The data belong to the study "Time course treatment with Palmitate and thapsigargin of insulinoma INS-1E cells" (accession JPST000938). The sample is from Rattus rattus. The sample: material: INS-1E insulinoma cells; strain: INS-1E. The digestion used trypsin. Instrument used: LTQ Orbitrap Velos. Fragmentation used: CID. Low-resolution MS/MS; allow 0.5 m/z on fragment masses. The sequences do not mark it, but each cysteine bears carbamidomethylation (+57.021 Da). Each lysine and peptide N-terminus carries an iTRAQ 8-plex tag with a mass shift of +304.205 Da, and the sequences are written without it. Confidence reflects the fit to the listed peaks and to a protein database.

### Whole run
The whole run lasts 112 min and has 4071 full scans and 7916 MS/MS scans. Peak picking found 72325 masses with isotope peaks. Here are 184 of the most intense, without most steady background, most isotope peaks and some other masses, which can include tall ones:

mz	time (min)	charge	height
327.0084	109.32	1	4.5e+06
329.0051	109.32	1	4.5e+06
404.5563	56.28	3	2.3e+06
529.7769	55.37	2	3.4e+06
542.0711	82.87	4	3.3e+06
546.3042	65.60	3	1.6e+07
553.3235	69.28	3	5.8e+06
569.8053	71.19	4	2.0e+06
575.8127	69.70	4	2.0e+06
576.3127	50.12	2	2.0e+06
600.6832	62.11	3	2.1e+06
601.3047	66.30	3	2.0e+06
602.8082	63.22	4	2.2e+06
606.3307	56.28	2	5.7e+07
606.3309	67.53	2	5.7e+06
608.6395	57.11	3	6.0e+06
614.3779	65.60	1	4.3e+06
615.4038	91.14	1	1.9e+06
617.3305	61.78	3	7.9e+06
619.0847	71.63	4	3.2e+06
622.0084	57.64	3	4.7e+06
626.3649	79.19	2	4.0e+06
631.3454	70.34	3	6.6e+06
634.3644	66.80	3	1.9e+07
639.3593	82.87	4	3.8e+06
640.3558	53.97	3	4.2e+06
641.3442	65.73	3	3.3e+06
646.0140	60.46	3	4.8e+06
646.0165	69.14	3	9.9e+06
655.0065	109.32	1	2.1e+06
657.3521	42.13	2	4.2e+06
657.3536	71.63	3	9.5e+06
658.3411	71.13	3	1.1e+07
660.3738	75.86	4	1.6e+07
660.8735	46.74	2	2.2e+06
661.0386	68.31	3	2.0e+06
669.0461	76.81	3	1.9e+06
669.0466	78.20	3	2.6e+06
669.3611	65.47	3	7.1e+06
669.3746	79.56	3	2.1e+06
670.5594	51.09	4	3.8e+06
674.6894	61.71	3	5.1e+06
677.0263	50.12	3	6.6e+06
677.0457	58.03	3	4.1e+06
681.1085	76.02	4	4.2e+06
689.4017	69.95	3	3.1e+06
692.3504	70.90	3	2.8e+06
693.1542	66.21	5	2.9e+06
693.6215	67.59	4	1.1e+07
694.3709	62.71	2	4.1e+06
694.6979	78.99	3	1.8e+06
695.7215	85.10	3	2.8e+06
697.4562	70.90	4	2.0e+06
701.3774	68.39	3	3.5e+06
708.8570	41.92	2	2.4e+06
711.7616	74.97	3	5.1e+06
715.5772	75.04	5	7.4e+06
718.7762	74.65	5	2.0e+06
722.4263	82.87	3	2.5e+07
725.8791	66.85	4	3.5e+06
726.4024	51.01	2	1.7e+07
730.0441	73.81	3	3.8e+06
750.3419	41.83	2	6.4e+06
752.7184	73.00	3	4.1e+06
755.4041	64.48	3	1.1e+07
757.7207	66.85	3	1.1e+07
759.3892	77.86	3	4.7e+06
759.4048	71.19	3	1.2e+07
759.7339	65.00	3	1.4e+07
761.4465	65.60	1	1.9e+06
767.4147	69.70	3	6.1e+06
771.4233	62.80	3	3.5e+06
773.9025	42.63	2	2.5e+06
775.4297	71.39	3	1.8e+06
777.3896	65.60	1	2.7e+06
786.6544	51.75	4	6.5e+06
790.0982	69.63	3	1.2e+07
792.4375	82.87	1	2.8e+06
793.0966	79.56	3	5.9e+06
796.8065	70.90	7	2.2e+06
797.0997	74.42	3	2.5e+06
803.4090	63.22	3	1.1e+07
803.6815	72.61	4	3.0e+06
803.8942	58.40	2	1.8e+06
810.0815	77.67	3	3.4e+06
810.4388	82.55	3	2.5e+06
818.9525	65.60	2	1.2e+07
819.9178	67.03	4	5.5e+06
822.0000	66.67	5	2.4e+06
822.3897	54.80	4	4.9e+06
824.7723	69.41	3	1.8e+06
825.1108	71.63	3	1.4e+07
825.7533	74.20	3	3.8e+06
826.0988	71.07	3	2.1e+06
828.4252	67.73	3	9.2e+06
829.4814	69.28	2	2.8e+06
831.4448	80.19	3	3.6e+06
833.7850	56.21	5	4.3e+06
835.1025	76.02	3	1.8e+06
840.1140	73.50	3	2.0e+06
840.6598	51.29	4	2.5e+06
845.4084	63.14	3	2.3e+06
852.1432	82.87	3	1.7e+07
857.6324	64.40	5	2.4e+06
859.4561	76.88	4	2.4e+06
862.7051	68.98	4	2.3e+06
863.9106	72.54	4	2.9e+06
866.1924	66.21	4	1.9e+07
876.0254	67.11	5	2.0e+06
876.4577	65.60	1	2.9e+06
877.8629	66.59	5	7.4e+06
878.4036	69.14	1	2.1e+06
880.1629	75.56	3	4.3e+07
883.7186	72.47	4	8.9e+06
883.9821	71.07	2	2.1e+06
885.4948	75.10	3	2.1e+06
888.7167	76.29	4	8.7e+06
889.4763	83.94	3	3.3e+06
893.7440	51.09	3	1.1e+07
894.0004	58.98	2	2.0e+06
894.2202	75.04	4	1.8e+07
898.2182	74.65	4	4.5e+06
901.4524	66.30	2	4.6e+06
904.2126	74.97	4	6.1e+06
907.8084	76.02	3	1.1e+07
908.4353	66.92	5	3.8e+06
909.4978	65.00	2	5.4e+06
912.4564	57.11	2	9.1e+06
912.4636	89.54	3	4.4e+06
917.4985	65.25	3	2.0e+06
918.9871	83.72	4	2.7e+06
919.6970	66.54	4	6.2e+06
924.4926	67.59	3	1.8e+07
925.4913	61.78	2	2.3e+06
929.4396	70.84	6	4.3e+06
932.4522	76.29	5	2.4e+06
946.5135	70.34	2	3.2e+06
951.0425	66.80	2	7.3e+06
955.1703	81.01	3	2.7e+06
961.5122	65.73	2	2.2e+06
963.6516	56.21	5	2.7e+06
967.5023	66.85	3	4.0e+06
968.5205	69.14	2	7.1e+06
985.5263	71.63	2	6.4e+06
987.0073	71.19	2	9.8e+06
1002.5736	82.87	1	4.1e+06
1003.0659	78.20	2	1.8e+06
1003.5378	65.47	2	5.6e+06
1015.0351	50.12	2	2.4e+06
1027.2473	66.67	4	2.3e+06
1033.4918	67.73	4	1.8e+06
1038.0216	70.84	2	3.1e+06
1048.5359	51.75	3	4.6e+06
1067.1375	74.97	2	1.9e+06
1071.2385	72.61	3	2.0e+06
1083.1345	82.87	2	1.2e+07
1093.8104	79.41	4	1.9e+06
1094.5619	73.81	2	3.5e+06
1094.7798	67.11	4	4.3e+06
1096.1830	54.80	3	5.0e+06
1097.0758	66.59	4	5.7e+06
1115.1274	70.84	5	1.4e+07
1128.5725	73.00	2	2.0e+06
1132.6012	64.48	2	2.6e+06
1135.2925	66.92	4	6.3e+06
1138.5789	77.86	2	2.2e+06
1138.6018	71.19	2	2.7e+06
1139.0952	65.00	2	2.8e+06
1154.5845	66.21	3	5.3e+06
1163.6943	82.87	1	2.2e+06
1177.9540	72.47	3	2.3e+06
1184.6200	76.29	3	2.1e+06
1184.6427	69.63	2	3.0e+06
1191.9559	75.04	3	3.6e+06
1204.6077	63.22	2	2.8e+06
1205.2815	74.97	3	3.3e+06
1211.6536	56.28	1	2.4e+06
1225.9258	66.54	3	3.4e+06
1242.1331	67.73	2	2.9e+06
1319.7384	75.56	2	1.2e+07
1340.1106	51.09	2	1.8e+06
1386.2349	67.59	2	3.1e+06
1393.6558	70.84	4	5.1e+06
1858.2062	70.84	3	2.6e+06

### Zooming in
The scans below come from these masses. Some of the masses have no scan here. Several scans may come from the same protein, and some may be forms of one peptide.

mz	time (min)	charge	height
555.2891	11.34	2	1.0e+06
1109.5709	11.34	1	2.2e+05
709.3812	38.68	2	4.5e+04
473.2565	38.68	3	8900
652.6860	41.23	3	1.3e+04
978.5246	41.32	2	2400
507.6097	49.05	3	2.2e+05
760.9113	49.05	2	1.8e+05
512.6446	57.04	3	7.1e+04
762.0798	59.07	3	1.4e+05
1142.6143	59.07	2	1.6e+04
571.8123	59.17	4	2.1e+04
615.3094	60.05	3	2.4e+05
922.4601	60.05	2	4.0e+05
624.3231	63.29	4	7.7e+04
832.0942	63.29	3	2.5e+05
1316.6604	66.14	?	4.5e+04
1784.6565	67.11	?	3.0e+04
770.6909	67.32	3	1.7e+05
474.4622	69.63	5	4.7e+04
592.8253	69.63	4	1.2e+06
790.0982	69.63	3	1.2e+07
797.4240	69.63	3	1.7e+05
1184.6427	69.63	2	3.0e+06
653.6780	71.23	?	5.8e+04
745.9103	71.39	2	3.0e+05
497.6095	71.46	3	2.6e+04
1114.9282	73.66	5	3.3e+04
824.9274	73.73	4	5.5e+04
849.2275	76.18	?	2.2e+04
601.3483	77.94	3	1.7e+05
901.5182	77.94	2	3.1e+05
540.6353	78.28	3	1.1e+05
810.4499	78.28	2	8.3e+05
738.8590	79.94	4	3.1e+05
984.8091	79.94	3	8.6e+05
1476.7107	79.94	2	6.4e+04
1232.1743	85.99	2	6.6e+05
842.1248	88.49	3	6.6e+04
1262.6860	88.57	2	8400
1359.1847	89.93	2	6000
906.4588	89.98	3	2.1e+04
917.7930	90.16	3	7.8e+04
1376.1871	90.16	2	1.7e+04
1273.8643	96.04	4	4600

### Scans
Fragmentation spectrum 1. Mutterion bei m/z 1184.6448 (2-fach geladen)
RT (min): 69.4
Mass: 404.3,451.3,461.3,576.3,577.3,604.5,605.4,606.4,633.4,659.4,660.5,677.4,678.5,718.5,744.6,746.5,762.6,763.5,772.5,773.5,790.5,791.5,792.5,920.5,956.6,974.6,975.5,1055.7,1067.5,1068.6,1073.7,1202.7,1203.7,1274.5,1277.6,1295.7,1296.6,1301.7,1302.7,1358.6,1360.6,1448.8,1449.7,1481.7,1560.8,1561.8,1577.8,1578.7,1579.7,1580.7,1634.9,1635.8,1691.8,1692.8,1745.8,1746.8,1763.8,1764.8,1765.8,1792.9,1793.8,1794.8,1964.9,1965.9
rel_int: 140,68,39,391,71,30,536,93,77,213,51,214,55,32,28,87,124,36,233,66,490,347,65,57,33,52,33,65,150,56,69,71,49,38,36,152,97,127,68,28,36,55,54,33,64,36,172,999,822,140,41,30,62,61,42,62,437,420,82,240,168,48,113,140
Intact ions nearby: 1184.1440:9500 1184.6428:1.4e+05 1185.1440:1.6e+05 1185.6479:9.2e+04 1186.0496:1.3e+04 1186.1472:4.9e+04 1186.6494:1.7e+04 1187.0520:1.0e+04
Candidate peptides:
1) VGDTIPSVEVFEGEPGK	confident, 99%
Source protein: Peroxiredoxin-5, mitochondrial (Prdx5, Q9R063, Rattus norvegicus)
Peaks accounted for: 404.3 (b1) | 451.3 (y1) | 461.3 (b2) | 576.3 (b3) | 577.3 (b3 M+1) | 605.4 (y3) | 606.4 (y3 M+1) | 659.4 (b4-H2O) | 660.5 (b4-H2O M+1) | 677.4 (b4) | 678.5 (b4 M+1) | 762.6 (a5) | 772.5 (b5-H2O) | 790.5 (b5) | 920.5 (y6) | 956.6 (b7-H2O) | 974.6 (b7) | 975.5 (b7 M+1) | 1055.7 (b8-H2O) | 1067.5 (y7) | 1068.6 (y7 M+1) | 1073.7 (b8) | 1202.7 (b9) | 1203.7 (b9 M+1) | 1277.6 (y9-H2O) | 1295.7 (y9) | 1296.6 (y9 M+1) | 1301.7 (b10) | 1302.7 (b10 M+1) | 1448.8 (b11) | 1449.7 (b11 M+1) | 1481.7 (y11) | 1577.8 (b12) | 1578.7 (y12) | 1579.7 (y12 M+1) | 1634.9 (b13) | 1635.8 (b13 M+1) | 1691.8 (y13) | 1692.8 (y13 M+1) | 1745.8 (b14-H2O) | 1763.8 (b14) | 1764.8 (b14 M+1) | 1792.9 (y14) | 1793.8 (y14 M+1) | 1964.9 (y16) | 1965.9 (y16 M+1)

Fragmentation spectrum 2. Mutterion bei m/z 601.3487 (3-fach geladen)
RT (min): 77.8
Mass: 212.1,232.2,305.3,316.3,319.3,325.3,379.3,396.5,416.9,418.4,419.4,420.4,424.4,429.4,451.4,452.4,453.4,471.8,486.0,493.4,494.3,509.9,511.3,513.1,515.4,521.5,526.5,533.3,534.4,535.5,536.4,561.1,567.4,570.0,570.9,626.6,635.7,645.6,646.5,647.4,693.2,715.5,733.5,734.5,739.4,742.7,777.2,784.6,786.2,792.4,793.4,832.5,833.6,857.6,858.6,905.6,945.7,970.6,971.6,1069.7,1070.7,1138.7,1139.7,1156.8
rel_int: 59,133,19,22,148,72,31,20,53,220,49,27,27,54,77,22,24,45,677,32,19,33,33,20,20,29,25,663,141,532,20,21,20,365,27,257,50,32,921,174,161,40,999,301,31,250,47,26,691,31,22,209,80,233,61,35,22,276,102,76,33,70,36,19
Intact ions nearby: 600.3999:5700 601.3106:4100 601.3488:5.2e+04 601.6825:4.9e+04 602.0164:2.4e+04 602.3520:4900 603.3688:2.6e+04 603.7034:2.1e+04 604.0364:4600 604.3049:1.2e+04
Candidate peptides:
1) DILPNLVSLDVSGR	confident, 99%
Source protein: Zyg-11 family member B, cell cycle regulator (Zyg11b, F1M8P2, Rattus norvegicus)
Peaks accounted for: 232.2 (y2) | 319.3 (y3) | 416.9 (y8^2) | 418.4 (y4) | 419.4 (y4 M+1) | 486.0 (b6^2) | 533.3 (y5) | 534.4 (y5 M+1) | 535.5 (b7^2) | 570.0 (b8-H2O^2 or y11-H2O^2) | 626.6 (b9-H2O^2 or y12-H2O^2) | 646.5 (y6 or b3) | 693.2 (b10^2) | 733.5 (y7) | 734.5 (y7 M+1) | 742.7 (b11^2) | 786.2 (b12^2) | 832.5 (y8) | 833.6 (y8 M+1) | 857.6 (b5) | 858.6 (b5 M+1) | 945.7 (y9) | 970.6 (b6) | 971.6 (b6 M+1) | 1069.7 (b7) | 1070.7 (b7 M+1)

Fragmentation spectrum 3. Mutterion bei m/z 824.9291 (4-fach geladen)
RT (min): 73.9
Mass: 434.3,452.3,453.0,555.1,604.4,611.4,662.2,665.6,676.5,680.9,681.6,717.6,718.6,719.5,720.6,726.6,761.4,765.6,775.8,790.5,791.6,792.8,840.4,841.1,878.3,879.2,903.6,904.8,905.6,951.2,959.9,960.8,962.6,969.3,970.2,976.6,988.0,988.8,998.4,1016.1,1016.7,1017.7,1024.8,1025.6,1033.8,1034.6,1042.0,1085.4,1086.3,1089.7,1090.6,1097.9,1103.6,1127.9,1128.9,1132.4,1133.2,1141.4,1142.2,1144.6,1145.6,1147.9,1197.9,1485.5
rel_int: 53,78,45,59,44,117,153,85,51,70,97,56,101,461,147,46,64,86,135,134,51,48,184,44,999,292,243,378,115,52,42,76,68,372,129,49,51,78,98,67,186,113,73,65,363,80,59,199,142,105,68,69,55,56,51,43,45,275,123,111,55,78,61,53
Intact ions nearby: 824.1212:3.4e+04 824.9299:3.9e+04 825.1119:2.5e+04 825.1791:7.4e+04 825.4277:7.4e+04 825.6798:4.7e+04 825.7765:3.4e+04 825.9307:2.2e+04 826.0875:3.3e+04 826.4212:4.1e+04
Candidate peptides:
1) ELENLLSQEEEENLTLEEENKR	confident, 99%
Source protein: Rat GCP360 (Golgb1, Q63714, Rattus norvegicus)
Peaks accounted for: 434.3 (b1) | 611.4 (y7^2) | 662.2 (y8^2) | 676.5 (b3) | 718.6 (y9^2) | 775.8 (y10^2) | 790.5 (b4) | 791.6 (b4 M+1) | 840.4 (y11^2) | 903.6 (b5) | 904.8 (y12^2) | 962.6 (y5-NH3) | 969.3 (y13^2) | 988.0 (b14^2) | 1016.7 (b6) | 1017.7 (b6 M+1) | 1033.8 (y14^2) | 1097.9 (y15^2) | 1103.6 (b7) | 1141.4 (y16^2) | 1197.9 (y17^2)

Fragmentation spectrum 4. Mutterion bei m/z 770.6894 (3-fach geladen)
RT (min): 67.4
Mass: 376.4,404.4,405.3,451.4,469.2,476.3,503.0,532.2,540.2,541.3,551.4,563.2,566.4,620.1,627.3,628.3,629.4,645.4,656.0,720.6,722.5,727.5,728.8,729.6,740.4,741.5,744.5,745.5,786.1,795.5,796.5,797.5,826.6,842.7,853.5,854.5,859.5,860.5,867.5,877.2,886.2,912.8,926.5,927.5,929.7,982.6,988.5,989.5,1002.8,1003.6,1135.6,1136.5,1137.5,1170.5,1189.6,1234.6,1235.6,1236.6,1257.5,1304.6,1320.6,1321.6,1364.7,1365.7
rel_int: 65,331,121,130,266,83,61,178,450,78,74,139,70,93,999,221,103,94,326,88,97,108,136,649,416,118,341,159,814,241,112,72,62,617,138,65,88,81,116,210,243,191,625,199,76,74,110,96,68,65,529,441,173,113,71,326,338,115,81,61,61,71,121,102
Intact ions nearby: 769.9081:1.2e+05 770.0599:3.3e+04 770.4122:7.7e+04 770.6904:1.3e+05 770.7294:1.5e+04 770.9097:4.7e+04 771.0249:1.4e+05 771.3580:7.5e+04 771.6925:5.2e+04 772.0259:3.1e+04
Candidate peptides:
1) M[+15.9949]EDTEPFSAELLSAM[+31.9898]MR	tentative, 60%
2) M[+15.9949]EDTEPFSAELLSAMM[+31.9898]R	doubtful, 30%
These differ only in where the modification sits.
Source protein: Guanine nucleotide-binding protein G(o) subunit alpha (Gnao1, P59215, Rattus norvegicus)
Fragments explained for the first candidate: 469.2 (y3) | 540.2 (y4) | 541.3 (y4 M+1) | 627.3 (y5) | 628.3 (y5 M+1) | 656.0 (b9-H2O^2) | 720.6 (b10-H2O^2) | 722.5 (y6-H2O) | 729.6 (b10^2) | 740.4 (y6) | 741.5 (y6 M+1) | 786.1 (b11^2) | 842.7 (b12^2) | 853.5 (y7) | 854.5 (y7 M+1) | 877.2 (b13-H2O^2) | 886.2 (b13^2) | 926.5 (b5) | 927.5 (b5 M+1) | 982.6 (y8) | 1170.5 (b7) | 1257.5 (b8)

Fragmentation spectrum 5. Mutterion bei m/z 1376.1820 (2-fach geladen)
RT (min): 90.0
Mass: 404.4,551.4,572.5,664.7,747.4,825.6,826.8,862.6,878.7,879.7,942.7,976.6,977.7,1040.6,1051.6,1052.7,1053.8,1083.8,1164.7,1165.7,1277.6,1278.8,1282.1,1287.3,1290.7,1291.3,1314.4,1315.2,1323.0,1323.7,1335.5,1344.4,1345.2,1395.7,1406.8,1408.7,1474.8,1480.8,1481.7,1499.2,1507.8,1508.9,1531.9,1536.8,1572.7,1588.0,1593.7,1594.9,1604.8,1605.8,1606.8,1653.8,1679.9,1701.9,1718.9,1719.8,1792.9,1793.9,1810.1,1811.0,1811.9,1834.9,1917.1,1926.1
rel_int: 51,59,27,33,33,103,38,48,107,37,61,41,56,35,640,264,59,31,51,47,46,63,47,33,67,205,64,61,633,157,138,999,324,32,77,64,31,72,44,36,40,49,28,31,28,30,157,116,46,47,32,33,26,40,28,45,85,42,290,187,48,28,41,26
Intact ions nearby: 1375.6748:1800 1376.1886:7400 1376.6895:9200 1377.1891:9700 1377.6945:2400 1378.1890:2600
Candidate peptides:
1) VFIM[+31.9898]DNCEELIPEYLNFIR	fairly confident, 90%
Source protein: Heat shock protein HSP 90-alpha (Hsp90aa1, P82995, Rattus norvegicus)
Peaks accounted for: 404.4 (b1) | 551.4 (b2) | 664.7 (b3) | 825.6 (y6) | 826.8 (y6 M+1) | 942.7 (b5) | 1051.6 (y8) | 1052.7 (y8 M+1) | 1164.7 (y9) | 1165.7 (y9 M+1) | 1406.8 (y11) | 1474.8 (b9) | 1588.0 (b10) | 1792.9 (y14-NH3) | 1793.9 (y14-NH3 M+1) | 1810.1 (y14) | 1811.0 (y14 M+1)

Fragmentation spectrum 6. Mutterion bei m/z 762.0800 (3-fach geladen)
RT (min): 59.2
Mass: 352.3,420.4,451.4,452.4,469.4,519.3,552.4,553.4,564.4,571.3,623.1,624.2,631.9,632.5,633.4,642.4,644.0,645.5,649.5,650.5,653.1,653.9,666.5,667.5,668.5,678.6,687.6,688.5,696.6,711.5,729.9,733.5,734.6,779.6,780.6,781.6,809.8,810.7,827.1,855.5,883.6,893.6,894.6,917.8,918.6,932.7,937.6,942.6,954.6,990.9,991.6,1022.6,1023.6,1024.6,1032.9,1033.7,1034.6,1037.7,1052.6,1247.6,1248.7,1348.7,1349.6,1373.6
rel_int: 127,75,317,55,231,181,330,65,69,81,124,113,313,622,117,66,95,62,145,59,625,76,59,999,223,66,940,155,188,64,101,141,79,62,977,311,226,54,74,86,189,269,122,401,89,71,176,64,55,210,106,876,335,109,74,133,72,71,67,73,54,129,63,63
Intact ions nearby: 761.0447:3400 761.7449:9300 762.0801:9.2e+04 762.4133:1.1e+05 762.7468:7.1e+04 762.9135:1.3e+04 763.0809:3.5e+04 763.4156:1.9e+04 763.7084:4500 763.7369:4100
Candidate peptides:
1) DVITCEPQGSLIDTK	confident, 99%
Source protein: Mediator complex subunit 12 (Med12, A0A096MKF8, Rattus norvegicus)
Peaks accounted for: 420.4 (b1) | 451.4 (y1) | 452.4 (y1 M+1) | 519.3 (b2 or y7^2) | 552.4 (y2) | 553.4 (y2 M+1) | 623.1 (y9-H2O^2) | 631.9 (y9^2) | 632.5 (b3) | 633.4 (b3 M+1) | 644.0 (b9-H2O^2) | 649.5 (y3-H2O) | 653.1 (b9^2) | 667.5 (y3) | 668.5 (y3 M+1) | 687.6 (b10-H2O^2 or y10-H2O^2) | 696.6 (y10^2 or b10^2) | 733.5 (b4) | 734.6 (b4 M+1) | 780.6 (y4) | 781.6 (y4 M+1) | 809.8 (b12^2) | 827.1 (y12^2) | 883.6 (y13^2) | 893.6 (y5) | 894.6 (y5 M+1) | 917.8 (b14^2) | 1022.6 (b6) | 1023.6 (b6 M+1) | 1037.7 (y7) | 1247.6 (b8) | 1248.7 (b8 M+1)

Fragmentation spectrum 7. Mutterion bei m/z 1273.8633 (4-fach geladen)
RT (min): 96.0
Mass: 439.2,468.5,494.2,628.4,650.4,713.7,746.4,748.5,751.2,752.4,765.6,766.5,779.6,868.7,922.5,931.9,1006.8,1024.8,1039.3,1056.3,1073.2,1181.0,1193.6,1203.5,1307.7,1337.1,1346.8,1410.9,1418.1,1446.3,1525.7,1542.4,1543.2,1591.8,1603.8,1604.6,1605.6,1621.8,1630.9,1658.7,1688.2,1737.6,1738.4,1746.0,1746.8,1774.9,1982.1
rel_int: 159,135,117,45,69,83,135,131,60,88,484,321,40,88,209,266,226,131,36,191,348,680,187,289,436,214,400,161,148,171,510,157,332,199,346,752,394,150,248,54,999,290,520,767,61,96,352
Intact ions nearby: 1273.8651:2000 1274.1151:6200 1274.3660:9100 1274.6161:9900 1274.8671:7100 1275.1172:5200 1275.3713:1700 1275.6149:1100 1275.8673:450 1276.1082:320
Candidate peptides: none found

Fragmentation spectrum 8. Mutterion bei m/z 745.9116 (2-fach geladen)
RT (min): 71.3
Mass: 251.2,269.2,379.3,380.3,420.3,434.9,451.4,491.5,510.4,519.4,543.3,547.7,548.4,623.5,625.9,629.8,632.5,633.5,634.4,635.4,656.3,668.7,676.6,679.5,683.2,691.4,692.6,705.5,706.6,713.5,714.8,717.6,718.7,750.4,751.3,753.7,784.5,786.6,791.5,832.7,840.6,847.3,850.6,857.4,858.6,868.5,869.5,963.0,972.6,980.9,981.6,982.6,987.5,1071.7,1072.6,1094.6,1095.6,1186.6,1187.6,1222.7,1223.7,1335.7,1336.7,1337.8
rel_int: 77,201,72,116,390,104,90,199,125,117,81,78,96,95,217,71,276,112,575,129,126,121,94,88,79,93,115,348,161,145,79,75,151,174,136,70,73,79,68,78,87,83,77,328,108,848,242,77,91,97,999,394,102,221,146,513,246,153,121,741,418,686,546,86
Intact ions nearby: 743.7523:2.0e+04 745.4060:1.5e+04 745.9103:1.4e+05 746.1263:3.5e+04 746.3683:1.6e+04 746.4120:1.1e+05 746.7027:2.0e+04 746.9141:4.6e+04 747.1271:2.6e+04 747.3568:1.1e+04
Candidate peptides:
1) DVDAYLLQLH	confident, 99%
Source protein: RCG27010 (Katnbl1, F7FMD9, Rattus norvegicus)
Peaks accounted for: 251.2 (y2-H2O) | 269.2 (y2) | 379.3 (y3-H2O) | 380.3 (y3-NH3) | 420.3 (b1) | 491.5 (a2) | 510.4 (y4) | 519.4 (b2) | 623.5 (y5) | 634.4 (b3) | 635.4 (b3 M+1) | 705.5 (b4) | 706.6 (b4 M+1) | 786.6 (y6) | 840.6 (y7-NH3 or a5) | 850.6 (b5-H2O) | 857.4 (y7) | 858.6 (y7 M+1) | 868.5 (b5) | 869.5 (b5 M+1) | 972.6 (y8) | 981.6 (b6) | 982.6 (b6 M+1) | 1071.7 (y9) | 1072.6 (y9 M+1) | 1094.6 (b7) | 1095.6 (b7 M+1) | 1222.7 (b8) | 1223.7 (b8 M+1) | 1335.7 (b9) | 1336.7 (b9 M+1)

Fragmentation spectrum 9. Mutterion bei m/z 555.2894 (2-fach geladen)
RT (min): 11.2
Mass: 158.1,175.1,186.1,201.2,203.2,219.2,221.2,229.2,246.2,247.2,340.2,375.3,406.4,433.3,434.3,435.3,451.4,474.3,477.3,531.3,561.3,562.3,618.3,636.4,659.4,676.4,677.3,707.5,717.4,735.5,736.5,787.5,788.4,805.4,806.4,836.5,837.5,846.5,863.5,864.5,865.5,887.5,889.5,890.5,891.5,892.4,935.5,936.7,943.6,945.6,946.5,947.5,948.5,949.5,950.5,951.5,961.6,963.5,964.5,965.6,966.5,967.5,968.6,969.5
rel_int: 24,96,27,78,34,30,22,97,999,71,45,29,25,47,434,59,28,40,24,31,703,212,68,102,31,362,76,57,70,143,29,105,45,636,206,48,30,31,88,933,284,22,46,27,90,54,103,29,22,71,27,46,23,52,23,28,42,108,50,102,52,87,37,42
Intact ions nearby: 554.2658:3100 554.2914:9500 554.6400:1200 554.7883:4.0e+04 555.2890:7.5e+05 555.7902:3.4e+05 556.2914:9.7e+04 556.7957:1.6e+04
Candidate peptides:
1) EDSVEAR	confident, 99%
Source protein: Chromogranin-A (Chga, P10354, Rattus norvegicus)
Peaks accounted for: 175.1 (y1) | 229.2 (y2-NH3) | 246.2 (y2) | 375.3 (y3) | 406.4 (a1) | 434.3 (b1) | 435.3 (b1 M+1) | 474.3 (y4) | 531.3 (b2-H2O) | 561.3 (y5) | 562.3 (y5 M+1) | 618.3 (b3-H2O) | 636.4 (b3) | 659.4 (y6-NH3) | 676.4 (y6) | 677.3 (y6 M+1) | 707.5 (a4) | 717.4 (b4-H2O) | 735.5 (b4) | 736.5 (b4 M+1) | 836.5 (a5) | 846.5 (b5-H2O) | 864.5 (b5) | 865.5 (b5 M+1) | 935.5 (b6) | 936.7 (b6 M+1)

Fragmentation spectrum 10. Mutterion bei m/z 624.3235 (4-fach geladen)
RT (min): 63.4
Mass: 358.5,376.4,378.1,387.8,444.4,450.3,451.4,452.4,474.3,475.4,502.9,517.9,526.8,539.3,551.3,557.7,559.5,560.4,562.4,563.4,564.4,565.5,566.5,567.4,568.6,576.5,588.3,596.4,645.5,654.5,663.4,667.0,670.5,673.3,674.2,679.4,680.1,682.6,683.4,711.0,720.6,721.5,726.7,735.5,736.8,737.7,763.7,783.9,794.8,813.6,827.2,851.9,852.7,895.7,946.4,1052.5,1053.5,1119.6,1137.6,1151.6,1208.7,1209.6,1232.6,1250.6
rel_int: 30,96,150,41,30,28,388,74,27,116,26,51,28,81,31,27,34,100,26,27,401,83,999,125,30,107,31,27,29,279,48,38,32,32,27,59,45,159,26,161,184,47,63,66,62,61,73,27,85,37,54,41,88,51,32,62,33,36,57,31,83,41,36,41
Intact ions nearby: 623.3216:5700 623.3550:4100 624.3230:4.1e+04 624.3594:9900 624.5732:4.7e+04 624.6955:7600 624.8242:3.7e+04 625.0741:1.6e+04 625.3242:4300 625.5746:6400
Candidate peptides:
1) AVETSDDDLIPFGDRPTVSR	confident, 99%
Source protein: RING-type E3 ubiquitin transferase (Rc3h1, A0A8I5ZR20, Rattus norvegicus)
Peaks accounted for: 376.4 (b1) | 378.1 (y10^3) | 475.4 (b2) | 559.5 (y5) | 566.5 (y10^2) | 576.5 (a3) | 679.4 (y12^2) | 682.6 (b10^2) | 794.8 (y14^2) | 851.9 (y15^2) | 1119.6 (b8-H2O) | 1137.6 (b8) | 1232.6 (b9-H2O) | 1250.6 (b9)

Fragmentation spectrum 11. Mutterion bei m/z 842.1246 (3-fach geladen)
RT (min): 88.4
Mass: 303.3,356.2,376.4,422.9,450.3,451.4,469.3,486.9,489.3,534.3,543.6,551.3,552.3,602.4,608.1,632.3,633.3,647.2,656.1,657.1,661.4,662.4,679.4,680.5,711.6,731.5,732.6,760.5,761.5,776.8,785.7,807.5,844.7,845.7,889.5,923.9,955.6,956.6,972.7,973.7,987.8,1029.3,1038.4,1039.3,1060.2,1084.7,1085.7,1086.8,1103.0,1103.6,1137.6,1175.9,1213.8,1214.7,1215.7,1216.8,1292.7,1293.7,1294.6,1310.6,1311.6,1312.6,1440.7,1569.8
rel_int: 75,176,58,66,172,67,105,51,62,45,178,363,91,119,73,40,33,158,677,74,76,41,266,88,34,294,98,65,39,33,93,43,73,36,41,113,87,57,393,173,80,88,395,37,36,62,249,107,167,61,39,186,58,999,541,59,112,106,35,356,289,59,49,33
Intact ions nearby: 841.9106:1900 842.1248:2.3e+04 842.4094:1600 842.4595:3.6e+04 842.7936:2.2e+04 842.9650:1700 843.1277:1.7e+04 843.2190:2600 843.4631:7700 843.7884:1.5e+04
Candidate peptides:
1) ALLELQLEPEELYQTFQR	confident, 99%
Source protein: Elongation factor 2 (Eef2, P05197, Rattus norvegicus)
Peaks accounted for: 303.3 (y2) | 376.4 (b1) | 450.3 (y3) | 451.4 (y3 M+1) | 489.3 (b2) | 534.3 (y4-NH3) | 543.6 (b7^2) | 551.3 (y4) | 552.3 (y4 M+1) | 602.4 (b3) | 656.1 (y10^2) | 661.4 (y5-H2O) | 679.4 (y5) | 680.5 (y5 M+1) | 731.5 (b4) | 732.6 (b4 M+1) | 785.7 (b11^2) | 844.7 (b5) | 845.7 (b5 M+1) | 923.9 (b13^2) | 955.6 (b6-NH3 or y7) | 972.7 (b6) | 973.7 (b6 M+1) | 987.8 (b14^2) | 1029.3 (b15-H2O^2) | 1038.4 (b15^2) | 1085.7 (b7) | 1086.8 (b7 M+1) | 1175.9 (b17^2) | 1214.7 (b8) | 1215.7 (b8 M+1) | 1292.7 (y10-H2O) | 1293.7 (y10-H2O M+1) | 1310.6 (y10) | 1311.6 (y10 M+1) | 1569.8 (b11)

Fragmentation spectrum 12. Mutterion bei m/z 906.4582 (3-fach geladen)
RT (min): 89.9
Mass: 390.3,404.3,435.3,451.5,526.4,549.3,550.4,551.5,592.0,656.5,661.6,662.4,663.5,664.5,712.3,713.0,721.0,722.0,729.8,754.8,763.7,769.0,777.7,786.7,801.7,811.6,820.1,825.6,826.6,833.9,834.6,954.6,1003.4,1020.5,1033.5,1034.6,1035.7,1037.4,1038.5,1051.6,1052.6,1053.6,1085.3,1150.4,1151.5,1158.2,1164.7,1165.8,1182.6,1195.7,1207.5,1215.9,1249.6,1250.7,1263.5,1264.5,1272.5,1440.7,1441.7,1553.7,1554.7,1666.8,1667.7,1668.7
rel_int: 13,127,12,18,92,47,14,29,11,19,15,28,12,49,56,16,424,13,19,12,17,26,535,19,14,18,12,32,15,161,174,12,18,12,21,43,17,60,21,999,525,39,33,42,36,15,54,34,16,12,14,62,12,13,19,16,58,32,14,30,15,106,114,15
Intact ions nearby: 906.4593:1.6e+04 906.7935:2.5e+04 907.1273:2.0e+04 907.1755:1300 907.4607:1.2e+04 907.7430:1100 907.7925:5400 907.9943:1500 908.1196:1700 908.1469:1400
Compared with scan 5, this peptide measures about 34.00 Da lighter. Shared peaks include scan 5's b1, b2, b3, y6, y8 and y9. Shifted by that mass: that scan's b9 to 1440.7, b10 to 1553.7.
Candidate peptides:
1) VFIM[+15.9949]D[-18.0106]NCEELIPEYLNFIR	fairly confident, 85%
Source protein: Heat shock protein HSP 90-alpha (Hsp90aa1, P82995, Rattus norvegicus)
Peaks accounted for: 404.3 (b1) | 526.4 (y8^2) | 549.3 (y4) | 550.4 (y4 M+1) | 551.5 (b2) | 662.4 (y5) | 663.5 (y5 M+1) | 664.5 (b3) | 721.0 (b9^2) | 777.7 (b10^2) | 825.6 (y6) | 826.6 (y6 M+1) | 833.9 (b11^2) | 1033.5 (y8-H2O) | 1034.6 (y8-NH3) | 1035.7 (y8-NH3 M+1) | 1051.6 (y8) | 1052.6 (y8 M+1) | 1085.3 (b15^2) | 1164.7 (y9) | 1165.8 (y9 M+1) | 1440.7 (b9) | 1441.7 (b9 M+1) | 1553.7 (b10) | 1554.7 (b10 M+1) | 1666.8 (b11) | 1667.7 (b11 M+1)

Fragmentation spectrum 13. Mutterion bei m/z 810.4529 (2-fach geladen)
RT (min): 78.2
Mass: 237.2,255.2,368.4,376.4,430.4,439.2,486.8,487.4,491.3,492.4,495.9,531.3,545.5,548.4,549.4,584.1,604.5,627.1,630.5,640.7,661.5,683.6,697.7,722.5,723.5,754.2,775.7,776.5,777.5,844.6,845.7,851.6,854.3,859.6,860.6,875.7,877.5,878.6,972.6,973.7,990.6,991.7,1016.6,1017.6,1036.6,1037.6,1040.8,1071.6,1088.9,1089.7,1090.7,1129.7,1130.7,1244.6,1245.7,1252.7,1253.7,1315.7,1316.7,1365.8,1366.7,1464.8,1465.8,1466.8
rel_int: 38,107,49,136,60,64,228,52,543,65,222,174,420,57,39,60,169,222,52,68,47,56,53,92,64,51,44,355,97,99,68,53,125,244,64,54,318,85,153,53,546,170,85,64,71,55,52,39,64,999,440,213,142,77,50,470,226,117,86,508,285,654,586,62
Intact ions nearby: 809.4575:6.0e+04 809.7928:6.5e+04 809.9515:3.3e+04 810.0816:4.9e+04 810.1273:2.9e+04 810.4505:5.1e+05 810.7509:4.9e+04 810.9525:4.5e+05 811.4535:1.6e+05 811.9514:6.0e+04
Candidate peptides:
1) ADIGDTIVYLVH	confident, 99%
Source protein: Leucine--tRNA ligase, cytoplasmic (Lars1, Q5PPJ6, Rattus norvegicus)
Peaks accounted for: 237.2 (y2-H2O) | 255.2 (y2) | 368.4 (y3) | 376.4 (b1) | 491.3 (b2) | 492.4 (b2 M+1) | 531.3 (y4) | 604.5 (b3) | 630.5 (y5) | 661.5 (b4) | 776.5 (b5) | 777.5 (b5 M+1) | 844.6 (y7) | 845.7 (y7 M+1) | 859.6 (b6-H2O) | 860.6 (b6-H2O M+1) | 877.5 (b6) | 878.6 (b6 M+1) | 972.6 (b7-H2O) | 973.7 (b7-H2O M+1) | 990.6 (b7) | 991.7 (b7 M+1) | 1016.6 (y9) | 1017.6 (y9 M+1) | 1071.6 (b8-H2O) | 1089.7 (b8) | 1090.7 (b8 M+1) | 1129.7 (y10) | 1130.7 (y10 M+1) | 1244.6 (y11) | 1245.7 (y11 M+1) | 1252.7 (b9) | 1253.7 (b9 M+1) | 1365.8 (b10) | 1366.7 (b10 M+1) | 1464.8 (b11) | 1465.8 (b11 M+1)

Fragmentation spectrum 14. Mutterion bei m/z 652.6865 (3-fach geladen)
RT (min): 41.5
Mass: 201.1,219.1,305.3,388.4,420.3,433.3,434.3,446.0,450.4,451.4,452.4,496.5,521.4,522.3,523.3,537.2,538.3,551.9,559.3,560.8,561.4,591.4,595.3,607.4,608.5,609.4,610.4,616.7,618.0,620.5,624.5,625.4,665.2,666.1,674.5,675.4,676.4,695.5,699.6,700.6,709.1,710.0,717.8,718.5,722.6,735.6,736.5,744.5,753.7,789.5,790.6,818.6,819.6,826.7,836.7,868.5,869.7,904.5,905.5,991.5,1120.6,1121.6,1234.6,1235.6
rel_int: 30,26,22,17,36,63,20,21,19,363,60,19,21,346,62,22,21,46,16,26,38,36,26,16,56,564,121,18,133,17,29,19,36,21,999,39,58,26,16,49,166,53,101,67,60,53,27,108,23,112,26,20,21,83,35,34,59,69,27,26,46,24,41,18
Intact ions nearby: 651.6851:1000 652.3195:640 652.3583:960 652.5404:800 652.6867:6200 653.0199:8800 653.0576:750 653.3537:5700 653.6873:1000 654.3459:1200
Candidate peptides:
1) QQDIDSENLSAK	confident, 99%
Source protein: RCG36843 (Naa16, A6HTY9, Rattus norvegicus)
Peaks accounted for: 305.3 (y3^2) | 451.4 (y1) | 452.4 (y1 M+1) | 522.3 (y2) | 523.3 (y2 M+1) | 551.9 (b7-H2O^2) | 560.8 (b7^2) | 561.4 (b2) | 591.4 (y3-H2O) | 609.4 (y3) | 610.4 (y3 M+1) | 618.0 (b8^2) | 674.5 (b9^2) | 676.4 (b3) | 709.1 (b10-H2O^2) | 717.8 (b10^2) | 722.6 (y4) | 744.5 (b11-H2O^2) | 789.5 (b4) | 790.6 (b4 M+1) | 819.6 (y5-NH3) | 836.7 (y5) | 904.5 (b5) | 905.5 (b5 M+1) | 991.5 (b6) | 1120.6 (b7) | 1121.6 (b7 M+1) | 1234.6 (b8) | 1235.6 (b8 M+1)

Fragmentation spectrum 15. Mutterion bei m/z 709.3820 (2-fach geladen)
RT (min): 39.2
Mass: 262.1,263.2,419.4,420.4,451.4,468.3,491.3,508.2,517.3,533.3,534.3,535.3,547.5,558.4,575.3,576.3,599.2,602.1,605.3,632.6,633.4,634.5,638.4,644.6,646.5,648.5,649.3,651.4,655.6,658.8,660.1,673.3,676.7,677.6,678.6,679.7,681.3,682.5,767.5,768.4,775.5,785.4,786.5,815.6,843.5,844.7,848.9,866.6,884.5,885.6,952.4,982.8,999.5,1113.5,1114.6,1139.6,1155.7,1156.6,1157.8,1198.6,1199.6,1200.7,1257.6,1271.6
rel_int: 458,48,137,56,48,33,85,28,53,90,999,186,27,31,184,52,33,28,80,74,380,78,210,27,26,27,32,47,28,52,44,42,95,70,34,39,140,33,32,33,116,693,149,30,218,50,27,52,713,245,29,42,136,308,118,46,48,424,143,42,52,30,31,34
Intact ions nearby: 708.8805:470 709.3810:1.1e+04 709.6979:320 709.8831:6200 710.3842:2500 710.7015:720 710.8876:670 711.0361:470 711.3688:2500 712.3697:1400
Candidate peptides:
1) NDVPLPTDSR	confident, 99%
Source protein: Junctional adhesion molecule C (Jam3, Q68FQ2, Rattus norvegicus)
Peaks accounted for: 262.1 (y2) | 419.4 (b1) | 491.3 (y9-H2O^2) | 517.3 (b2-NH3) | 534.3 (b2) | 535.3 (b2 M+1) | 558.4 (y5-NH3) | 575.3 (y5) | 576.3 (y5 M+1) | 633.4 (b3) | 634.5 (b3 M+1) | 767.5 (y7-H2O) | 768.4 (y7-NH3) | 785.4 (y7) | 786.5 (y7 M+1) | 843.5 (b5) | 844.7 (b5 M+1) | 884.5 (y8) | 885.6 (y8 M+1) | 999.5 (y9) | 1139.6 (b8-NH3) | 1156.6 (b8) | 1157.8 (b8 M+1)

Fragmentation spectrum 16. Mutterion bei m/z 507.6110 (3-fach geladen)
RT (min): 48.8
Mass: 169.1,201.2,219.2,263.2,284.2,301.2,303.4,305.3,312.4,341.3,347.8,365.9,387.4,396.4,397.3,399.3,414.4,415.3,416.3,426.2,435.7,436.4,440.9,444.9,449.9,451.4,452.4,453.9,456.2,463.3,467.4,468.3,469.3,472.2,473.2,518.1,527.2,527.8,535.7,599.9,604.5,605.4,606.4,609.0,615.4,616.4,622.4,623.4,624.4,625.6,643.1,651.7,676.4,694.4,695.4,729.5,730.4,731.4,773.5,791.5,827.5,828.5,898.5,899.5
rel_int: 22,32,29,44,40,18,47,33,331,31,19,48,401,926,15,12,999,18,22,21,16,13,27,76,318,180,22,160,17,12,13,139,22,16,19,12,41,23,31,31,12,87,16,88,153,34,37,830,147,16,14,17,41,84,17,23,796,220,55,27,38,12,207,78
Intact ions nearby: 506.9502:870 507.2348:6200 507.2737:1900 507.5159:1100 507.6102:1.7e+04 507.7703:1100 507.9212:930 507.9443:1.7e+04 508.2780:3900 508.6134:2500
Candidate peptides:
1) YFDPAN[+0.9840]GK	fairly confident, 95%
Source protein: Elongation factor 2 (Eef2, P05197, Rattus norvegicus)
Peaks accounted for: 312.4 (y3^2) | 396.4 (y5^2) | 414.4 (b4^2) | 449.9 (b5^2) | 451.4 (y1) | 452.4 (y1 M+1) | 453.9 (y6^2) | 468.3 (b1) | 469.3 (b1 M+1) | 605.4 (y3-H2O) | 606.4 (y3-H2O M+1) | 615.4 (b2) | 616.4 (b2 M+1) | 623.4 (y3) | 624.4 (y3 M+1) | 694.4 (y4) | 695.4 (y4 M+1) | 730.4 (b3) | 731.4 (b3 M+1) | 791.5 (y5) | 827.5 (b4) | 828.5 (b4 M+1) | 898.5 (b5) | 899.5 (b5 M+1)

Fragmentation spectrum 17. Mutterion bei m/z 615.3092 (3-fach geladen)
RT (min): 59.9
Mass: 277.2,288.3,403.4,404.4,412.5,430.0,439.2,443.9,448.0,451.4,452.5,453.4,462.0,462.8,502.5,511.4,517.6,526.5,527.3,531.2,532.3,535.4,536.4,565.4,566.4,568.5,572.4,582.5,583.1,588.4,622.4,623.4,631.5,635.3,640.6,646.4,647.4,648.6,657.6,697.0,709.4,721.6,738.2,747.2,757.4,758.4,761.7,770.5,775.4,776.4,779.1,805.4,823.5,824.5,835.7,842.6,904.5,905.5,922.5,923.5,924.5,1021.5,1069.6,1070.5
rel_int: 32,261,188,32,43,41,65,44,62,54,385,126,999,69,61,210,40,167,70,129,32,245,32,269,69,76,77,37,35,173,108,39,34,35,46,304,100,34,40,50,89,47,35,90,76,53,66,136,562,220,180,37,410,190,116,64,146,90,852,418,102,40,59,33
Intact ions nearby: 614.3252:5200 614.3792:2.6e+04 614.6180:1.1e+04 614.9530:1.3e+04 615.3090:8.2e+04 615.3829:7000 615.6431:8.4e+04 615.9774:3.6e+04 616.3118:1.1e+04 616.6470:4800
Candidate peptides:
1) FLGSNVM[+15.9949]EDQDLR	confident, 99%
Source protein: Ankyrin repeat and sterile alpha motif domain containing 1A (Anks1a, A0A8I6AJG9, Rattus norvegicus)
Peaks accounted for: 288.3 (y2) | 403.4 (y3) | 404.4 (y3 M+1) | 452.5 (b1) | 453.4 (b1 M+1) | 462.0 (y7^2 or b6^2) | 511.4 (y8^2) | 526.5 (b7-H2O^2) | 531.2 (y4) | 532.3 (y4 M+1) | 535.4 (b7^2) | 565.4 (b2) | 566.4 (b2 M+1) | 568.5 (y9^2) | 622.4 (b3) | 623.4 (b3 M+1) | 640.6 (y11^2) | 646.4 (y5) | 647.4 (y5 M+1) | 657.6 (b9^2) | 697.0 (y12^2) | 709.4 (b4) | 757.4 (y6-H2O) | 775.4 (y6) | 776.4 (y6 M+1) | 779.1 (b11^2) | 823.5 (b5) | 824.5 (b5 M+1) | 835.7 (b12^2) | 904.5 (b6-H2O or y7-H2O) | 922.5 (y7) | 923.5 (y7 M+1) | 1021.5 (y8) | 1069.6 (b7) | 1070.5 (b7 M+1)

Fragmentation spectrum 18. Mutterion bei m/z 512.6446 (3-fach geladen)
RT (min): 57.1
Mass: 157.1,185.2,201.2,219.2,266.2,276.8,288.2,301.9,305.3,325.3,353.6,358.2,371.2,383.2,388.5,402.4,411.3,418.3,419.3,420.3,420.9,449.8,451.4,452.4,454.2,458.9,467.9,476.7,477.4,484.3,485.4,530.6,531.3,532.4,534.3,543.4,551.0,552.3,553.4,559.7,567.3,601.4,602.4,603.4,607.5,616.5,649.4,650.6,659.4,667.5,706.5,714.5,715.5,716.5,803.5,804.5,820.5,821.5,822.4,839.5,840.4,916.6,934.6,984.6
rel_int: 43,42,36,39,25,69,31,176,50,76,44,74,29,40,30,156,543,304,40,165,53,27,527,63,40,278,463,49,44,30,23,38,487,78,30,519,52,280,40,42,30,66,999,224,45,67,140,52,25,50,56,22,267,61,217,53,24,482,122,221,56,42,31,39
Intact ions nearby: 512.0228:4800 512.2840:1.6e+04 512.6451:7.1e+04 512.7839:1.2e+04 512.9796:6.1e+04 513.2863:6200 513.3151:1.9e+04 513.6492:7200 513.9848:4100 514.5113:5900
Candidate peptides: no peptide assigned

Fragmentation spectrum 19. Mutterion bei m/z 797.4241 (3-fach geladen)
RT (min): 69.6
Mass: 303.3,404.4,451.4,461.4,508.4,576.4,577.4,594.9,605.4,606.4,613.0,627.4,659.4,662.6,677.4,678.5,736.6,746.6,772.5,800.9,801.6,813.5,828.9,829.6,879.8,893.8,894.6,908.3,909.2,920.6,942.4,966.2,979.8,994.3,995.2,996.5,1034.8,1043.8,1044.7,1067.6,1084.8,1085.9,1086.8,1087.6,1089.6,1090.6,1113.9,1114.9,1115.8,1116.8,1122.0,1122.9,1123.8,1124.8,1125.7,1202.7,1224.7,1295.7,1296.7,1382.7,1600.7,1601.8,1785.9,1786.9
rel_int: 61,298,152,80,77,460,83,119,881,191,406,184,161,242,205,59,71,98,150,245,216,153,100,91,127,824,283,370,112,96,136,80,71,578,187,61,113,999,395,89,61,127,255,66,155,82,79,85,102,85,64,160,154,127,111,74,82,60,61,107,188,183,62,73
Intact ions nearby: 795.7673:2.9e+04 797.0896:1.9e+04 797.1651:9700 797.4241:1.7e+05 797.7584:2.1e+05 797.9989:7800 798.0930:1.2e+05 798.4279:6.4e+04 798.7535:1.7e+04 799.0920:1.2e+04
Candidate peptides: no peptide assigned

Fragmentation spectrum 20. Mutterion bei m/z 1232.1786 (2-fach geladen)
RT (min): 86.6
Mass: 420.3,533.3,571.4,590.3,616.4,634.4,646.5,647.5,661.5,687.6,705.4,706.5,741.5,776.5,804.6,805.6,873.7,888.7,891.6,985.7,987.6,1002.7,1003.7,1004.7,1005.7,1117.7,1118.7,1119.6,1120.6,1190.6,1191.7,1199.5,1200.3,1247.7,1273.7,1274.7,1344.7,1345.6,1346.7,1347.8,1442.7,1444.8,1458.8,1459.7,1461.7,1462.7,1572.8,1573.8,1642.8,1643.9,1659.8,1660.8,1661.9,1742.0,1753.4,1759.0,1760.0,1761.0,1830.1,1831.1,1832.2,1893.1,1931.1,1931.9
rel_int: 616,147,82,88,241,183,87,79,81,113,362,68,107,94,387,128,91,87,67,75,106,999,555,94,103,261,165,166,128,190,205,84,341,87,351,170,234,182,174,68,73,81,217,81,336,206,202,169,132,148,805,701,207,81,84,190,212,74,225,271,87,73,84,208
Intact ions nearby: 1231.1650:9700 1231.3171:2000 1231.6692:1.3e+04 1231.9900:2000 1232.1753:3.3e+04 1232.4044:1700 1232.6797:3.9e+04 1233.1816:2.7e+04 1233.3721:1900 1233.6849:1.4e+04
Candidate peptides:
1) DLTAVSNNAGVDNFGLGLLLR	confident, 99%
Source protein: Succinyl-CoA:3-ketoacid coenzyme A transferase 1, mitochondrial (Oxct1, B2GV06, Rattus norvegicus)
Peaks accounted for: 420.3 (b1) | 533.3 (b2) | 571.4 (y5) | 616.4 (b3-H2O) | 634.4 (b3) | 705.4 (b4) | 706.5 (b4 M+1) | 741.5 (y7) | 776.5 (a5) | 804.6 (b5) | 805.6 (b5 M+1) | 888.7 (y8) | 891.6 (b6) | 985.7 (y9-NH3) | 987.6 (b7-H2O) | 1002.7 (y9) | 1003.7 (y9 M+1) | 1005.7 (b7) | 1117.7 (y10) | 1118.7 (y10 M+1) | 1119.6 (b8) | 1120.6 (b8 M+1) | 1190.6 (b9) | 1247.7 (b10) | 1273.7 (y12) | 1274.7 (y12 M+1) | 1344.7 (y13) | 1345.6 (y13 M+1) | 1444.8 (b12-NH3) | 1458.8 (y14) | 1459.7 (y14 M+1) | 1461.7 (b12) | 1462.7 (b12 M+1) | 1572.8 (y15) | 1573.8 (y15 M+1) | 1642.8 (y16-NH3) | 1643.9 (y16-NH3 M+1) | 1659.8 (y16) | 1660.8 (y16 M+1) | 1742.0 (y17-NH3) | 1759.0 (y17) | 1760.0 (y17 M+1) | 1830.1 (y18) | 1831.1 (y18 M+1) | 1893.1 (b16) | 1931.1 (y19)

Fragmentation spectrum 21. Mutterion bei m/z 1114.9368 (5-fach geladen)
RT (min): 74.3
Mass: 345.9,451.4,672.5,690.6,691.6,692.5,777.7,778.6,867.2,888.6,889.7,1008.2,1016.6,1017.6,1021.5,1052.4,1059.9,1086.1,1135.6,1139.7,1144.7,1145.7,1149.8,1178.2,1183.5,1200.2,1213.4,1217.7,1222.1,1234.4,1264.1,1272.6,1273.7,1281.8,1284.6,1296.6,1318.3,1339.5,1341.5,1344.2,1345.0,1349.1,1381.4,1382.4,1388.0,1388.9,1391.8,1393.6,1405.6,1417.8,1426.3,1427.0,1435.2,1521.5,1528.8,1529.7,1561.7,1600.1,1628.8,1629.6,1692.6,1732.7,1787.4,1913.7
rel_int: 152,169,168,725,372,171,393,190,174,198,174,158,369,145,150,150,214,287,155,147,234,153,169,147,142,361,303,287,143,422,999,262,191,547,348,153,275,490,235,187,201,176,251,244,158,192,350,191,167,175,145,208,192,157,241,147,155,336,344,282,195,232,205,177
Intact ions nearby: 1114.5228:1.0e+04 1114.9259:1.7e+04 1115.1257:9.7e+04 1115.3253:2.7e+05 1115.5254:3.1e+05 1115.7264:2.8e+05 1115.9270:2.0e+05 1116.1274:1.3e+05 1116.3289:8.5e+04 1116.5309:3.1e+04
Candidate peptides: no confident match

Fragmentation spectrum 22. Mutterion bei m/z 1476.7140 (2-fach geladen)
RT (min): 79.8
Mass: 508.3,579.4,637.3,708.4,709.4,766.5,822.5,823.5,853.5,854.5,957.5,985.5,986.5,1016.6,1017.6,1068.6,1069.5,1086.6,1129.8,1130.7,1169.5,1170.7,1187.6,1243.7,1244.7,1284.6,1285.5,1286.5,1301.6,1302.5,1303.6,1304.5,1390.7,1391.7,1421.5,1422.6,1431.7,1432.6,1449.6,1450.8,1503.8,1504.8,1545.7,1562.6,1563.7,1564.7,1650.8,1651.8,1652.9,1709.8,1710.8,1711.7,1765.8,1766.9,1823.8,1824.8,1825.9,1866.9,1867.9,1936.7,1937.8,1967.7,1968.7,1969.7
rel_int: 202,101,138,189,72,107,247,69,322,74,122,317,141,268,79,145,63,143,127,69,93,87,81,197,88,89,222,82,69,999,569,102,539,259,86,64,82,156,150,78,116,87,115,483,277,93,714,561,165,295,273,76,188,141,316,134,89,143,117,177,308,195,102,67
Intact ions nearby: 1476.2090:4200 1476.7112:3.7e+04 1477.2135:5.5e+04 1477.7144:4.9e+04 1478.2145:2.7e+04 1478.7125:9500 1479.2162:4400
Candidate peptides:
1) CNENYTTDFIFNLYSEEGK	confident, 99%
Source protein: ATP-dependent 6-phosphofructokinase (Pfkm, A0A0G2KBC7, Rattus norvegicus)
Peaks accounted for: 508.3 (y2) | 579.4 (b2) | 637.3 (y3) | 708.4 (b3) | 709.4 (b3 M+1) | 766.5 (y4) | 822.5 (b4) | 823.5 (b4 M+1) | 853.5 (y5) | 854.5 (y5 M+1) | 985.5 (b5) | 986.5 (b5 M+1) | 1016.6 (y6) | 1017.6 (y6 M+1) | 1086.6 (b6) | 1129.8 (y7) | 1130.7 (y7 M+1) | 1169.5 (b7-H2O) | 1170.7 (b7-H2O M+1) | 1187.6 (b7 or y17^2) | 1243.7 (y8) | 1244.7 (y8 M+1) | 1284.6 (b8-H2O) | 1285.5 (b8-NH3) | 1286.5 (b8-NH3 M+1) | 1302.5 (b8) | 1303.6 (b8 M+1) | 1390.7 (y9) | 1391.7 (y9 M+1) | 1432.6 (b9-NH3) | 1449.6 (b9) | 1450.8 (b9 M+1) | 1503.8 (y10) | 1504.8 (y10 M+1) | 1545.7 (b10-NH3) | 1562.6 (b10) | 1563.7 (b10 M+1) | 1650.8 (y11) | 1651.8 (y11 M+1) | 1709.8 (b11) | 1710.8 (b11 M+1) | 1765.8 (y12) | 1766.9 (y12 M+1) | 1823.8 (b12) | 1824.8 (b12 M+1) | 1866.9 (y13) | 1867.9 (y13 M+1)

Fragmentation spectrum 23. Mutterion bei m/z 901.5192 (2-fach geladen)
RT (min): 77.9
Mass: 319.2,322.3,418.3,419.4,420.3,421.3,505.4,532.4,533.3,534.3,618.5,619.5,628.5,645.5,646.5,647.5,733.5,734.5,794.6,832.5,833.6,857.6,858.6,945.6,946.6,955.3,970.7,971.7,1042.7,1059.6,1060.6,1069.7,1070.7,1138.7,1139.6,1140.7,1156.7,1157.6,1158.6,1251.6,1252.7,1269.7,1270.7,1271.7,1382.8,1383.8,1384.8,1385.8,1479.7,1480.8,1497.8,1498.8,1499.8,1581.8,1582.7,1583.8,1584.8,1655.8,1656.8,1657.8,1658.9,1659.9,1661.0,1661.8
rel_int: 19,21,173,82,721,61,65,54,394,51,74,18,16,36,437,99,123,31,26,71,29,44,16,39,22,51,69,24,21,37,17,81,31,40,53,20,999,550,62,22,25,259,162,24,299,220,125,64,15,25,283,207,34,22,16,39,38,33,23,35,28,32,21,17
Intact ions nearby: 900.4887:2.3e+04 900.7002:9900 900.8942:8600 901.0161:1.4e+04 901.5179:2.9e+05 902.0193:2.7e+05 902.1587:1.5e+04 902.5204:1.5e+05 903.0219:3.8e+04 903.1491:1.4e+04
The same neutral mass as scan 2, at another charge and at about the same time. The peaks in common include that scan's b5, b6, b7, y3, y4, y7, y8 and y9.
Candidate peptides:
1) DILPNLVSLDVSGR	confident, 99%
Source protein: Zyg-11 family member B, cell cycle regulator (Zyg11b, F1M8P2, Rattus norvegicus)
Peaks accounted for: 319.2 (y3) | 418.3 (y4) | 420.3 (b1) | 421.3 (b1 M+1) | 505.4 (a2) | 533.3 (y5 or b2) | 618.5 (a3) | 646.5 (b3 or y6) | 733.5 (y7) | 734.5 (y7 M+1) | 832.5 (y8) | 833.6 (y8 M+1) | 857.6 (b5) | 858.6 (b5 M+1) | 945.6 (y9) | 946.6 (y9 M+1) | 970.7 (b6) | 971.7 (b6 M+1) | 1042.7 (y10-NH3) | 1059.6 (y10) | 1060.6 (y10 M+1) | 1069.7 (b7) | 1070.7 (b7 M+1) | 1156.7 (y11) | 1157.6 (y11 M+1) | 1269.7 (y12) | 1270.7 (y12 M+1) | 1382.8 (y13) | 1383.8 (y13 M+1)

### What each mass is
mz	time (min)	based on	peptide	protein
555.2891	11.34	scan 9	EDSVEAR	Chga
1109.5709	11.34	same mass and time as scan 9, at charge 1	EDSVEAR	Chga
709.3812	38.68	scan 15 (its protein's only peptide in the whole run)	NDVPLPTDSR	Jam3 (rests on one peptide)
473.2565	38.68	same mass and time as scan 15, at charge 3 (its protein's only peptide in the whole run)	NDVPLPTDSR	Jam3 (rests on one peptide)
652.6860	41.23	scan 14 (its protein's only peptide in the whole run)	QQDIDSENLSAK	Naa16 (rests on one peptide)
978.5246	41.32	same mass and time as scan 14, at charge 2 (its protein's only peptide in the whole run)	QQDIDSENLSAK	Naa16 (rests on one peptide)
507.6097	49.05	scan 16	YFDPAN[+0.9840]GK	Eef2
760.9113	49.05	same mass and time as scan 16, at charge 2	YFDPAN[+0.9840]GK	Eef2
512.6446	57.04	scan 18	unknown	-
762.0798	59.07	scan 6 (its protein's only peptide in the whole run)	DVITCEPQGSLIDTK	Med12 (rests on one peptide)
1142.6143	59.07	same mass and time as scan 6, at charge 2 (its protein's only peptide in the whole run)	DVITCEPQGSLIDTK	Med12 (rests on one peptide)
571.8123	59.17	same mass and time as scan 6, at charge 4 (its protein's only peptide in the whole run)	DVITCEPQGSLIDTK	Med12 (rests on one peptide)
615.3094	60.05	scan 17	FLGSNVM[+15.9949]EDQDLR	Anks1a
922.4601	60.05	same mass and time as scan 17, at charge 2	FLGSNVM[+15.9949]EDQDLR	Anks1a
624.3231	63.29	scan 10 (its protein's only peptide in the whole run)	AVETSDDDLIPFGDRPTVSR	Rc3h1 (rests on one peptide)
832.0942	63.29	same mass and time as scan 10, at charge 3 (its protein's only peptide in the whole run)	AVETSDDDLIPFGDRPTVSR	Rc3h1 (rests on one peptide)
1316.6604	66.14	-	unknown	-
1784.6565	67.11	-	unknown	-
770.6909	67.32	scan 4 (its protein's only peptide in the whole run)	M[+15.9949]EDTEPFSAELLSAM[+31.9898]MR (site uncertain)	Gnao1 (rests on one peptide)
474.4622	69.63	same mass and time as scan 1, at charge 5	VGDTIPSVEVFEGEPGK	Prdx5
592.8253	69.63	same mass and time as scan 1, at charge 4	VGDTIPSVEVFEGEPGK	Prdx5
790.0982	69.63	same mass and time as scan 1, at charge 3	VGDTIPSVEVFEGEPGK	Prdx5
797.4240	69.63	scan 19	unknown	-
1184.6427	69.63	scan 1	VGDTIPSVEVFEGEPGK	Prdx5
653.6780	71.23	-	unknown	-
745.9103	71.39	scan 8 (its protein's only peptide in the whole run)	DVDAYLLQLH	Katnbl1 (rests on one peptide)
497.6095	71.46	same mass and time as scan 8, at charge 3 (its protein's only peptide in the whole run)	DVDAYLLQLH	Katnbl1 (rests on one peptide)
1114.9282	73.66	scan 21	unknown	-
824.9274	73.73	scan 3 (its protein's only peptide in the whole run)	ELENLLSQEEEENLTLEEENKR	Golgb1 (rests on one peptide)
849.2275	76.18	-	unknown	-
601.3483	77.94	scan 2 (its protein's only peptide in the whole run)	DILPNLVSLDVSGR	Zyg11b (rests on one peptide)
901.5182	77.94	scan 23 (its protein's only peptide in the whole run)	DILPNLVSLDVSGR	Zyg11b (rests on one peptide)
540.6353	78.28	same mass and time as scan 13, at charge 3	ADIGDTIVYLVH	Lars1
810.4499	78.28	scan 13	ADIGDTIVYLVH	Lars1
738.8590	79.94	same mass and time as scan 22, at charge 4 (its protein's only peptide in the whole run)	CNENYTTDFIFNLYSEEGK	Pfkm (rests on one peptide)
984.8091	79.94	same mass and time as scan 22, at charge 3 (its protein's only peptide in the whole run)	CNENYTTDFIFNLYSEEGK	Pfkm (rests on one peptide)
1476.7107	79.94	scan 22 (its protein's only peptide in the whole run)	CNENYTTDFIFNLYSEEGK	Pfkm (rests on one peptide)
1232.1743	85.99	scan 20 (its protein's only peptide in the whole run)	DLTAVSNNAGVDNFGLGLLLR	Oxct1 (rests on one peptide)
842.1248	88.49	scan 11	ALLELQLEPEELYQTFQR	Eef2
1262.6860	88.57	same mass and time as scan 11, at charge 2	ALLELQLEPEELYQTFQR	Eef2
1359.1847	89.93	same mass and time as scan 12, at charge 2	VFIM[+15.9949]D[-18.0106]NCEELIPEYLNFIR	Hsp90aa1
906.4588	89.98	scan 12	VFIM[+15.9949]D[-18.0106]NCEELIPEYLNFIR	Hsp90aa1
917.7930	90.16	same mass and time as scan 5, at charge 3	VFIM[+31.9898]DNCEELIPEYLNFIR	Hsp90aa1
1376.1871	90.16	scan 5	VFIM[+31.9898]DNCEELIPEYLNFIR	Hsp90aa1
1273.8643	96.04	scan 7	unknown	-

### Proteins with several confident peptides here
- Scans 11 and 16: 2 peptides of Elongation factor 2 (Eef2, P05197, Rattus norvegicus). These scans cover residues 163-180 and 265-272 of its 858 residues.